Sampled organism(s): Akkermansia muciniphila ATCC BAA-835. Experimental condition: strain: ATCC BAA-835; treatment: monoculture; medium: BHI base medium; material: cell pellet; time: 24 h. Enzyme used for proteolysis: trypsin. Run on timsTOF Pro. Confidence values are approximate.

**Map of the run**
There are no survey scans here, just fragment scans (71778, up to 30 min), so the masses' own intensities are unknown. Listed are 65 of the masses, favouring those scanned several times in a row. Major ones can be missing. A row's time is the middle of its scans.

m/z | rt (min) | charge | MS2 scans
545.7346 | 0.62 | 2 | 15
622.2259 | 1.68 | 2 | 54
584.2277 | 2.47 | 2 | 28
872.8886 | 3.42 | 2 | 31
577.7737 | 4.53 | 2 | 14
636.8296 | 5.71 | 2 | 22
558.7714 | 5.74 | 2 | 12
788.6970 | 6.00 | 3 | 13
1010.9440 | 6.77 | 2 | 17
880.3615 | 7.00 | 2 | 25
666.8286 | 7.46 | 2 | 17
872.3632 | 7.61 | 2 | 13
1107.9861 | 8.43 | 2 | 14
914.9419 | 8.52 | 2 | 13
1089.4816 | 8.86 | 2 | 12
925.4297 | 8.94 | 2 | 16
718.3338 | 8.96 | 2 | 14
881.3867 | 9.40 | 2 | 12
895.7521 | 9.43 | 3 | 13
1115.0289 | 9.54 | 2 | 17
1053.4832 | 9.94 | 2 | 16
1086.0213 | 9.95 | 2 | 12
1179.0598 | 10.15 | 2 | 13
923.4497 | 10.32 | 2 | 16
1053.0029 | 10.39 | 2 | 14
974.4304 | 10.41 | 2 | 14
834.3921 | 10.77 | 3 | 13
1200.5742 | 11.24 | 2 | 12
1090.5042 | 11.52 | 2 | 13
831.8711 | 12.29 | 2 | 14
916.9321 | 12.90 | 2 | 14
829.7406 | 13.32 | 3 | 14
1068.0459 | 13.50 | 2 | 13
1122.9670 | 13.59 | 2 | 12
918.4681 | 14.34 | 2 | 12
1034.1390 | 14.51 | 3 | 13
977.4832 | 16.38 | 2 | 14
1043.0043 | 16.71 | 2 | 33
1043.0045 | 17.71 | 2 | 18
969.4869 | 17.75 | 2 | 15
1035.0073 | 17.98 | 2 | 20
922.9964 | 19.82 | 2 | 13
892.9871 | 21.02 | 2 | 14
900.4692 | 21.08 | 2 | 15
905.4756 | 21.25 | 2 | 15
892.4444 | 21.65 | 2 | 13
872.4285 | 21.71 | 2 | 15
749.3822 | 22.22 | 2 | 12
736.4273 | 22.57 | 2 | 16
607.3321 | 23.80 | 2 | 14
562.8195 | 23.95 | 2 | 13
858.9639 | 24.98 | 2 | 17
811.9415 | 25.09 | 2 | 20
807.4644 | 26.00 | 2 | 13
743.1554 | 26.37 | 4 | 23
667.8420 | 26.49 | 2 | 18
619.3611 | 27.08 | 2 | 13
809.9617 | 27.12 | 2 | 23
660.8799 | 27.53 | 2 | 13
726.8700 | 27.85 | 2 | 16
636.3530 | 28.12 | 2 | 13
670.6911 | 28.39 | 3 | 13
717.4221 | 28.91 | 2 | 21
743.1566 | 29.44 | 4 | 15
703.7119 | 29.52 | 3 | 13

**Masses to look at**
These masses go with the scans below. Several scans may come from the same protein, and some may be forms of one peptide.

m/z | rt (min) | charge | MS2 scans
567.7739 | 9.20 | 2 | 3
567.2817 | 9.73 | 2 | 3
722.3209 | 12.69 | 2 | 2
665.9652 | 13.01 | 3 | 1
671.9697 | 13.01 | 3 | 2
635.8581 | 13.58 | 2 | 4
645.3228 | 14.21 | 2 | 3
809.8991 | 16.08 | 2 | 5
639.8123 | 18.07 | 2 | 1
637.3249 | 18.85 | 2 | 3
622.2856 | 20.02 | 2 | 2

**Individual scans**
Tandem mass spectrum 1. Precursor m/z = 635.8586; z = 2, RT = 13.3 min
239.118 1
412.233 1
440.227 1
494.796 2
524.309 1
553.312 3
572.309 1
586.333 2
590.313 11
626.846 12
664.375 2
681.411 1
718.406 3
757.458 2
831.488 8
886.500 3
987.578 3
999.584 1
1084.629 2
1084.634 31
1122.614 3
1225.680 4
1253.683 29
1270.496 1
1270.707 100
Top hit: WPGVIKPGTTSK
Chance of being right: 0.90
Protein: Sulfatase (Amuc_0121, B2ULS2)
Marked peaks: parent (1270.707) | y11 (1084.634) | y6 (590.313) | y8 (831.488) | y7 (718.406) | y10 (987.578) | b5 (553.312) | b6-NH3 (664.375) | b6 (681.411) | b4 (440.227) | a4 (412.233)

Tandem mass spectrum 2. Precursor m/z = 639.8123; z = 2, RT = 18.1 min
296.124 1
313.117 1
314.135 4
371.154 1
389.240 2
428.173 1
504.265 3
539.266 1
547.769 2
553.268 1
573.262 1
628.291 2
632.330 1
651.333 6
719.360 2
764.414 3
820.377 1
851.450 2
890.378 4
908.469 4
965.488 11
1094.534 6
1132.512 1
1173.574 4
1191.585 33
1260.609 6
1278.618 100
Top hit: SPEGGSLFDLEK
Chance of being right: 0.99
Protein: Sulfatase (Amuc_0121, B2ULS2)
Marked peaks: parent (1278.618) | y11 (1191.585) | y9 (965.488) | y5 (651.333) | y10 (1094.534) | y8 (908.469) | b3 (314.135) | b9 (890.378) | y11-H2O (1173.574) | y4 (504.265) | y6 (764.414) | y3 (389.240) | y7 (851.450) | b7 (628.291) | y10++ (547.769) | b3-H2O (296.124) | b4 (371.154) | b5 (428.173) | b11 (1132.512)

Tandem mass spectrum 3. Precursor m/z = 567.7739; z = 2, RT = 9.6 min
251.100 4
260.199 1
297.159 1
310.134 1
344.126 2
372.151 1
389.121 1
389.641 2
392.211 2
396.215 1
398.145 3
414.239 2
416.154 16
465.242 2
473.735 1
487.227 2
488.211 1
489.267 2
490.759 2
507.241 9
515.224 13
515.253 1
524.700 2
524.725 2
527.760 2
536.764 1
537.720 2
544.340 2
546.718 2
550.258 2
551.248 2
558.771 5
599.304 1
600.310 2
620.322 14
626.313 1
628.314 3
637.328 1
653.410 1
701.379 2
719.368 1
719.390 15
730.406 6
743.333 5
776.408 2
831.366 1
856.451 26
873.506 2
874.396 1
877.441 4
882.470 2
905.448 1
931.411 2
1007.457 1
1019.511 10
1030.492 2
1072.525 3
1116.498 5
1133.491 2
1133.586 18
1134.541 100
Top hit: DYHVIN[Deamidated]STGK
Chance of being right: 0.99
Protein: Sulfatase (Amuc_0121, B2ULS2)
Marked peaks: parent (1134.541) | y8 (856.451) | b3 (416.154) | y7 (719.390) | y6 (620.322) | b4 (515.224) | y9 (1019.511) | y5 (507.241) | b6 (743.333) | parent-H2O++ (558.771) | a2 (251.100) | b3-H2O (398.145) | b5 (628.314) | b8 (931.411) | a4 (487.227) | y4 (392.211) | y7-H2O (701.379) | int HVIN[Deamidated] (465.242) | a5 (600.310)

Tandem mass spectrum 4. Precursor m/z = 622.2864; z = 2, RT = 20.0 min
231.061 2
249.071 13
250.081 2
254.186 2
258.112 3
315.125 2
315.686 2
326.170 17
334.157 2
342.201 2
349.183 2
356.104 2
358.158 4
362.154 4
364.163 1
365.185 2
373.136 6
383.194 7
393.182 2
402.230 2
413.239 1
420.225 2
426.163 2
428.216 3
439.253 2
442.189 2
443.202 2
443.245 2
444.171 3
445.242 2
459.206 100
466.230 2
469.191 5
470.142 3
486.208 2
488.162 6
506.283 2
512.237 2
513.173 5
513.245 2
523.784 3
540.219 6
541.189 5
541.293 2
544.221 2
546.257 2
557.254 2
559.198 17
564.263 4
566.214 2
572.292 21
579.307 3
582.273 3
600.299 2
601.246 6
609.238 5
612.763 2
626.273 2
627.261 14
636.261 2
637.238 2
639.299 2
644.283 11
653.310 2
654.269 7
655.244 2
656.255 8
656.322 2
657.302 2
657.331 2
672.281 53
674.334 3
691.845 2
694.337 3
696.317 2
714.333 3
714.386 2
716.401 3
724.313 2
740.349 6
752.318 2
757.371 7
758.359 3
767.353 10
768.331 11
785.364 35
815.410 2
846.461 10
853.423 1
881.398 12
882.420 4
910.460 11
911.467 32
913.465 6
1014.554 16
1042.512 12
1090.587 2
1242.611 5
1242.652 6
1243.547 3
Top hit: ADQEDLLPLDD
Chance of being right: 0.99
Protein: Sulfatase (Amuc_0121, B2ULS2)
Marked peaks: y4 (459.206) | b6 (672.281) | b7 (785.364) | y5 (572.292) | b5 (559.198) | int PLD (326.170) | y2 (249.071) | a6 (644.283) | b7-NH3 (768.331) | b7-H2O (767.353) | b6-H2O (654.269) | a7 (757.371) | int DQED (488.162) | int DQE (373.136) | b5-H2O (541.189) | b8 (882.420) | int EDL (358.158) | y3 (362.154) | b4 (444.171) | int DLLP (439.253) | b3 (315.125) | y2-H2O (231.061) | int DLL (342.201) | b4-H2O (426.163)

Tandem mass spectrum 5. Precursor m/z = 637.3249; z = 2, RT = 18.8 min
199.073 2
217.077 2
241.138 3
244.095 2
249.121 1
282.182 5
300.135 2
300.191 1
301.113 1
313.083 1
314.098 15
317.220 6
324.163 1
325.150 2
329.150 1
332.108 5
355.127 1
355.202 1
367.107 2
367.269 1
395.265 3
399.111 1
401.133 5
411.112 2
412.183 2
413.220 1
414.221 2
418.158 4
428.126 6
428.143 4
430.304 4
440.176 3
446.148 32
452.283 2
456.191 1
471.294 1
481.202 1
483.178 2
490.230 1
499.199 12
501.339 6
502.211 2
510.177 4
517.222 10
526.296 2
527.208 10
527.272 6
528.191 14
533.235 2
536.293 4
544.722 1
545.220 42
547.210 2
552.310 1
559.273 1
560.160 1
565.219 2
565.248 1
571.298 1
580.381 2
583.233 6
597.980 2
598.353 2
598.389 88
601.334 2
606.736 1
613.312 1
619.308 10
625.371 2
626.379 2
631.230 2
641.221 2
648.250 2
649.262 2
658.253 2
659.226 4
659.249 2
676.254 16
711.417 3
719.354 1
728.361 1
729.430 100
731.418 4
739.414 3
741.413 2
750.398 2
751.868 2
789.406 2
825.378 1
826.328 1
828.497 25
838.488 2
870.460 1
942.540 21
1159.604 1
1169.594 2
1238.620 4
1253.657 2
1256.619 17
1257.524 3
Top hit: DSENVMPALLGK
Chance of being right: 0.99
Protein: Sulfatase (Amuc_0121, B2ULS2)
Marked peaks: y7 (729.430) | y6 (598.389) | b5 (545.220) | b4 (446.148) | y8 (828.497) | y9 (942.540) | b6 (676.254) | b3-H2O (314.098) | b5-NH3 (528.191) | a5 (517.222) | b5-H2O (527.208) | y3 (317.220) | y5 (501.339) | b3 (332.108) | int PAL (282.182) | y10++ (536.293) | a4 (418.158) | y4 (430.304) | b6-NH3 (659.226) | b4-H2O (428.143) | int PALL (395.265) | int PALLG (452.283) | int MPA (300.135) | b6-H2O (658.253) | int MPAL (413.220) | y11-NH3++ (571.298) | y3-NH3 (300.191) | b8-H2O (826.328)

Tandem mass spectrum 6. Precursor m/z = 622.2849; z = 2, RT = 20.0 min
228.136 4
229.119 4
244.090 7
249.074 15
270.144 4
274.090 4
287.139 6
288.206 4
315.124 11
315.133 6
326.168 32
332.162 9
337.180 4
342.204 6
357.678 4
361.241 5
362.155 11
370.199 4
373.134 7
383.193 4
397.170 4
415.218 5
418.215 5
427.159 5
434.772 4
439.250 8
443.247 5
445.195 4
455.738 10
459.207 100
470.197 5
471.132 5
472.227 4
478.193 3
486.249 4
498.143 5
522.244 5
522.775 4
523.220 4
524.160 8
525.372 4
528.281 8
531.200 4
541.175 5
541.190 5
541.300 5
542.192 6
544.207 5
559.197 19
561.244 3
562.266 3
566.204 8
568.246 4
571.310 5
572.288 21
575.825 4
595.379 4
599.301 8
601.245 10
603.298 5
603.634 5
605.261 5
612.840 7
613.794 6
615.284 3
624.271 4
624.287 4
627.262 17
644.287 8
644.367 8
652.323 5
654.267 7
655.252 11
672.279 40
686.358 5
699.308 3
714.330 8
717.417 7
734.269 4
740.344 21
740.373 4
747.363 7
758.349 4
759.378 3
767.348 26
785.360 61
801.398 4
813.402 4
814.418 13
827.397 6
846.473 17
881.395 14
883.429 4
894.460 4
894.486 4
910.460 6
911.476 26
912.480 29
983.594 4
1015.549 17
Same precursor as scan 4 and at about the same time. Shared peaks include scan 4's b3, b5, b6, b7, y2, y3, y4 and y5.
Top hit: ADQEDLLPLDD
Chance of being right: 0.99
Protein: Sulfatase (Amuc_0121, B2ULS2)
Marked peaks: y4 (459.207) | b7 (785.360) | b6 (672.279) | int PLD (326.168) | b7-H2O (767.348) | y5 (572.288) | b5 (559.197) | y2 (249.074) | y3 (362.155) | b6-NH3 (655.252) | a6 (644.287) | int DLLP (439.250) | b6-H2O (654.267) | int DQE (373.134) | a3 (287.139) | int DLL (342.204) | b3 (315.133) | b5-H2O (541.190) | a5 (531.200)

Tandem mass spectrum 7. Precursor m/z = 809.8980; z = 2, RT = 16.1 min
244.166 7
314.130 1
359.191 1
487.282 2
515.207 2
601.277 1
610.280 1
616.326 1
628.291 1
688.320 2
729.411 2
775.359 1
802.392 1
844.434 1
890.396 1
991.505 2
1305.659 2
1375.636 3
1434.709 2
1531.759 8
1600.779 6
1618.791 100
Relative to scan 2, this peptide measures about 340.17 Da heavier. The peaks in common include scan 2's b3, b7 and b9. Moved by the same mass: that scan's y3 to 729.411 (y6 here), y4 to 844.434 (y7 here), y5 to 991.505 (y8 here), y9 to 1305.659 (y12 here), y10 to 1434.709 (y13 here).
Top hit: SPEGGSLFDLEKDPK
Chance of being right: 0.99
Protein: Sulfatase (Amuc_0121, B2ULS2)
Marked peaks: parent (1618.791) | y14 (1531.759) | y2 (244.166) | b13 (1375.636) | y4 (487.282) | y6 (729.411) | y13 (1434.709) | b6 (515.207) | y12 (1305.659) | b13++ (688.320) | y8 (991.505) | y7 (844.434) | y5 (616.326) | b7 (628.291) | b8 (775.359) | y3 (359.191) | b7-H2O (610.280) | b3 (314.130) | b9 (890.396)

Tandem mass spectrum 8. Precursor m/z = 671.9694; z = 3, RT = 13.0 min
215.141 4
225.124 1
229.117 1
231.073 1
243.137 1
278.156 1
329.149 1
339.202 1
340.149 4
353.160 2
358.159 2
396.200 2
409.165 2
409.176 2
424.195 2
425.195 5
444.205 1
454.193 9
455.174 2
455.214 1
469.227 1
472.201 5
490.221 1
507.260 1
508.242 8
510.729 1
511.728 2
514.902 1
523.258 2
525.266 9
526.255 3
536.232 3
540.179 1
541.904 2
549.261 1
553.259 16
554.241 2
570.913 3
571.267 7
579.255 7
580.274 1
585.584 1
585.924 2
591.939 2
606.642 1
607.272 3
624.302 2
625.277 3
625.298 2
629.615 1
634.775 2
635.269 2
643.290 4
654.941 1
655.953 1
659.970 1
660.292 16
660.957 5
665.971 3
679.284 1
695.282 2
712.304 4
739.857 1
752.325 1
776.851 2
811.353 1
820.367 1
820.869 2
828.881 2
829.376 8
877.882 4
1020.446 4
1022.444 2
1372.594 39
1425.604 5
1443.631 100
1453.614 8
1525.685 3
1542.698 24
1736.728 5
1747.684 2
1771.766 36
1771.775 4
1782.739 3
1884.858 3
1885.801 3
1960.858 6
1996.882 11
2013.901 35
Top hit: ELDNVASQHPDIC[Carbamidomethyl]EQMK
Chance of being right: 0.99
Protein: Sulfatase (Amuc_0121, B2ULS2)
Marked peaks: y12 (1443.631) | y11 (1372.594) | parent (2013.901) | y13 (1542.698) | b5-H2O (553.259) | b4-H2O (454.193) | y9++ (579.255) | b5 (571.267) | y12-H2O (1425.604) | b4 (472.201) | b15 (1736.728) | y8 (1020.446) | a2 (215.141) | y15-NH3++ (877.882) | b7-NH3 (712.304) | y10++ (643.290) | b3-H2O (340.149) | y15 (1771.775) | parent-H2O+++ (665.971) | y16 (1884.858) | b6-NH3 (625.277) | y13-NH3 (1525.685) | b3 (358.159) | y10-NH3++ (634.775) | y5 (695.282) | y14++ (828.881) | b6-H2O (624.302) | y14-NH3++ M+1 (820.869) | int ASQH (424.195) | b5-NH3 (554.241) | b4-NH3 (455.174) | b2 (243.137) | a4 (444.205) | int LD (229.117) | y2 (278.156) | y14-NH3++ (820.367) | y8++ (510.729) | b2-H2O (225.124)

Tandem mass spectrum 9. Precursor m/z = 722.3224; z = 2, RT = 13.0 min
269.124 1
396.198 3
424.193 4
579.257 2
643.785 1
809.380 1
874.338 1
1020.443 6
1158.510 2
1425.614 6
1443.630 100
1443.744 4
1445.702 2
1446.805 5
Top hit: ASQHPDIC[Carbamidomethyl]EQMK
Chance of being right: 0.60
Protein: Sulfatase (Amuc_0121, B2ULS2), if the peptide is right
Marked peaks: parent (1443.630) | y8 (1020.443) | b4 (424.193) | a4 (396.198) | y9++ (579.257) | b3-H2O (269.124)

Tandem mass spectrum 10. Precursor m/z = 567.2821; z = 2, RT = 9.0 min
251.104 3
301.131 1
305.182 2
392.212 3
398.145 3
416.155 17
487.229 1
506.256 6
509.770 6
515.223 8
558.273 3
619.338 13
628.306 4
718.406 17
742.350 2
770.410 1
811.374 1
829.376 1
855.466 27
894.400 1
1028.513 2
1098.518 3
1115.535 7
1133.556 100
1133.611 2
Against scan 3, this peptide measures about 0.98 Da lighter. Shared peaks include scan 3's b3, b4, b5 and y4. Moved by the same mass: scan 3's b6 to 742.350, y5 to 506.256, y6 to 619.338, y7 to 718.406, y8 to 855.466.
Top hit: DYHVINSTGK
Chance of being right: 0.99
Protein: Sulfatase (Amuc_0121, B2ULS2)
Marked peaks: parent (1133.556) | y8 (855.466) | y7 (718.406) | b3 (416.155) | y6 (619.338) | b4 (515.223) | y9++ (509.770) | y5 (506.256) | b5 (628.306) | parent-H2O++ (558.273) | b3-H2O (398.145) | a2 (251.104) | y4 (392.212) | b6 (742.350) | y3 (305.182) | a4 (487.229) | int YH (301.131) | b7-H2O (811.374) | b7 (829.376)

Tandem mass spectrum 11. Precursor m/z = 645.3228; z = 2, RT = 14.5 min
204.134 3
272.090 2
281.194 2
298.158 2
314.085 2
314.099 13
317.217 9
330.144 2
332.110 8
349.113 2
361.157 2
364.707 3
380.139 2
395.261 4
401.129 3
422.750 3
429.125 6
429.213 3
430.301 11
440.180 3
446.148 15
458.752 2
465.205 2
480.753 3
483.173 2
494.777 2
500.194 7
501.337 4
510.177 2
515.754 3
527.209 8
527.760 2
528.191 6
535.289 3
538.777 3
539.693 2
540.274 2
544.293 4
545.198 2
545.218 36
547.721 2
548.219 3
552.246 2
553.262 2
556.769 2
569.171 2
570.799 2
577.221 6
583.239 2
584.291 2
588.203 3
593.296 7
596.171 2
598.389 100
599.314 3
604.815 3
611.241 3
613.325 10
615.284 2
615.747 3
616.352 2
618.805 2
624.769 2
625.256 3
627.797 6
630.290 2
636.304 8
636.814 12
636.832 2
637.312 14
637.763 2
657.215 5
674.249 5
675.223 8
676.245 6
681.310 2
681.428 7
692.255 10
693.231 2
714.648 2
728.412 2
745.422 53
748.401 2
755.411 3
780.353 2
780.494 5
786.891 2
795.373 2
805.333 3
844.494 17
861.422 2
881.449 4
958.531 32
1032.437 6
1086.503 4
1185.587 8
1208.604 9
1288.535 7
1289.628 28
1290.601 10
Against scan 5, the neutral mass is about 16.00 Da heavier. The peaks in common include that scan's b3, b4, b5, y3, y4, y5 and y6. Shifted by that mass, divided by the ion's charge: that scan's b6 to 692.255, y7 to 745.422, y8 to 844.494, y9 to 958.531, y10++ to 544.293.
Top hit: DSENVM[Oxidation]PALLGK
Chance of being right: 0.99
Protein: Sulfatase (Amuc_0121, B2ULS2)
Marked peaks: y6 (598.389) | y7 (745.422) | b5 (545.218) | y9 (958.531) | parent (1289.628) | y8 (844.494) | b4 (446.148) | parent-NH3++ M+1 (637.312) | b3-H2O (314.099) | parent-NH3++ (636.814) | y4 (430.301) | b6 (692.255) | parent-CH4SO++ (613.325) | y3 (317.217) | b6-NH3 (675.223) | b3 (332.110) | b5-H2O (527.209) | y7-CH4SO (681.428) | b5-NH3 (528.191) | b4-NH3 (429.125) | y8-CH4SO (780.494) | b6-H2O (674.249) | y10++ (544.293) | b10 (1086.503) | int PALL (395.261) | y5 (501.337) | y10-H2O++ (535.289) | int M[Oxidation]PAL (429.213) | y8++ (422.750) | y2 (204.134) | y7-NH3++ (364.707)

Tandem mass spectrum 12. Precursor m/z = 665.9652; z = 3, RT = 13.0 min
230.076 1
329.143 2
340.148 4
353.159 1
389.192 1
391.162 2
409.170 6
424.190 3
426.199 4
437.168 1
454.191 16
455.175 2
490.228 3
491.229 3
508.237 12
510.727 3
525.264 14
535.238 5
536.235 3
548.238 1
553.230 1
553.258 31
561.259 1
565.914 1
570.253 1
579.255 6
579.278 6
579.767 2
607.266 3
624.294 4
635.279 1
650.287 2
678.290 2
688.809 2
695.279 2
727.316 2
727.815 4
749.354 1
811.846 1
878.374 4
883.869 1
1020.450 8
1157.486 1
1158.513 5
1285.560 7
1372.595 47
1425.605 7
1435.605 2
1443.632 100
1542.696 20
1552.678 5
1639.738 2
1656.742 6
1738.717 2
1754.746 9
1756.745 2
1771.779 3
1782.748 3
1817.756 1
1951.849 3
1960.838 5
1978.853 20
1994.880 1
Compared with scan 8, this peptide measures about 18.01 Da lighter. Shared peaks include scan 8's y5, y8, y8++, y9++, y11, y12, y13 and y15. Shifted by that mass: scan 8's b3 to 340.148, b4 to 454.191, b5 to 553.258.
Top hit: [Glu->pyro-Glu]-ELDNVASQHPDIC[Carbamidomethyl]EQMK
Chance of being right: 0.70
Protein: Sulfatase (Amuc_0121, B2ULS2), if the peptide is right
Marked peaks: y12 (1443.632) | y11 (1372.595) | b5 (553.258) | y13 (1542.696) | b4 (454.191) | a5 (525.264) | y15-NH3 (1754.746) | y8 (1020.450) | y10 (1285.560) | y12-H2O (1425.605) | y9++ (579.255) | y14 (1656.742) | a4 (426.199) | b6 (624.294) | b3 (340.148) | y15 (1771.779) | int ASQH (424.190) | b6-NH3 (607.266) | b5-NH3 (536.235) | y8++ (510.727) | y11-NH3++ (678.290) | y5 (695.279) | int DNV (329.143) | int DN (230.076) | y9 (1157.486) | b4-NH3 (437.168) | y9-H2O++ (570.253)

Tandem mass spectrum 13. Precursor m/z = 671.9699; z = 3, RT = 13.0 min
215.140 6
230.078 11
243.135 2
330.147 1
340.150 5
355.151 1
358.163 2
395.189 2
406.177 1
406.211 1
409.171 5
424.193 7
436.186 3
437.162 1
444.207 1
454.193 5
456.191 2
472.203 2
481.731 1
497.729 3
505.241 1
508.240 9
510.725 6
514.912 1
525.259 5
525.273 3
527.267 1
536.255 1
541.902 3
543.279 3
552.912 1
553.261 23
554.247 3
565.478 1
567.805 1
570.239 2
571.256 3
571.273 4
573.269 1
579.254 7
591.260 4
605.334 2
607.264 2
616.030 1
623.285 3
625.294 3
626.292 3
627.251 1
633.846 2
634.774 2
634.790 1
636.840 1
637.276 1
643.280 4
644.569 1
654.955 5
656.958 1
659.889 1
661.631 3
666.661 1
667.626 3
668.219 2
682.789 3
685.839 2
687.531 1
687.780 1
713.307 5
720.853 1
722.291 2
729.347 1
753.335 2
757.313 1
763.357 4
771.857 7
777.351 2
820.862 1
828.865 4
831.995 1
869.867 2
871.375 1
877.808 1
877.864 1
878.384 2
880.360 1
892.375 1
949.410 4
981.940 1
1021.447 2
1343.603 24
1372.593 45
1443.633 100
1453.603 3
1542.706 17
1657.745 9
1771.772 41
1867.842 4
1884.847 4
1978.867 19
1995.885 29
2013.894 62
Same precursor as scan 8 and at about the same time. Recurring here: that scan's y9++, y10++, y11, y12, y13, y14++, y15 and y16.
Top hit: ELDNVASQHPDIC[Carbamidomethyl]EQMK
Chance of being right: 0.99
Protein: Sulfatase (Amuc_0121, B2ULS2)
Marked peaks: y12 (1443.633) | parent (2013.894) | y11 (1372.593) | y15 (1771.772) | b5-H2O (553.261) | y13 (1542.706) | int DN (230.078) | y13++ (771.857) | y9++ (579.254) | int ASQH (424.193) | a2 (215.140) | y8++ (510.725) | y12-H2O++ (713.307) | b4-H2O (454.193) | b3-H2O (340.150) | b5 (571.273) | y16-NH3 (1867.842) | y15+++ (591.260) | y14++ (828.865) | y16 (1884.847) | y13-NH3++ (763.357) | y10++ (643.280) | b5-NH3 (554.247) | b9++ (497.729) | a5 (543.279) | b6-NH3 (625.294) | y10-NH3++ (634.774) | b3 (358.163) | b4 (472.203) | b2 (243.135) | y3 (406.211) | a4 (444.207) | y15-NH3++ (877.864) | b7 (729.347)

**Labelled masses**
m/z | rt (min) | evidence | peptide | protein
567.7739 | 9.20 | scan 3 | DYHVIN[Deamidated]STGK | Sulfatase (B2ULS2)
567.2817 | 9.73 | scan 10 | DYHVINSTGK | Sulfatase (B2ULS2)
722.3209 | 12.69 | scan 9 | ASQHPDIC[Carbamidomethyl]EQMK (uncertain) | Sulfatase (B2ULS2), if the peptide is right
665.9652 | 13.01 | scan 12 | [Glu->pyro-Glu]-ELDNVASQHPDIC[Carbamidomethyl]EQMK (uncertain) | Sulfatase (B2ULS2), if the peptide is right
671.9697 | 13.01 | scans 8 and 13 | ELDNVASQHPDIC[Carbamidomethyl]EQMK | Sulfatase (B2ULS2)
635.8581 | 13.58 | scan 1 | WPGVIKPGTTSK | Sulfatase (B2ULS2)
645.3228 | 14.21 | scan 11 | DSENVM[Oxidation]PALLGK | Sulfatase (B2ULS2)
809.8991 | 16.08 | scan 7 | SPEGGSLFDLEKDPK | Sulfatase (B2ULS2)
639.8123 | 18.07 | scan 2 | SPEGGSLFDLEK | Sulfatase (B2ULS2)
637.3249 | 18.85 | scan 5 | DSENVMPALLGK | Sulfatase (B2ULS2)
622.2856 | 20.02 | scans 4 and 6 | ADQEDLLPLDD | Sulfatase (B2ULS2)

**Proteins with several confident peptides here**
- Scans 1, 2, 3, 4, 5, 6, 7, 8, 10, 11 and 13: 7 peptides of Sulfatase (Amuc_0121, B2ULS2). These scans cover residues 376-387, 413-424, 430-439, 471-502 and 516-526 of its 526 residues. Scans 9 and 12 may belong here too.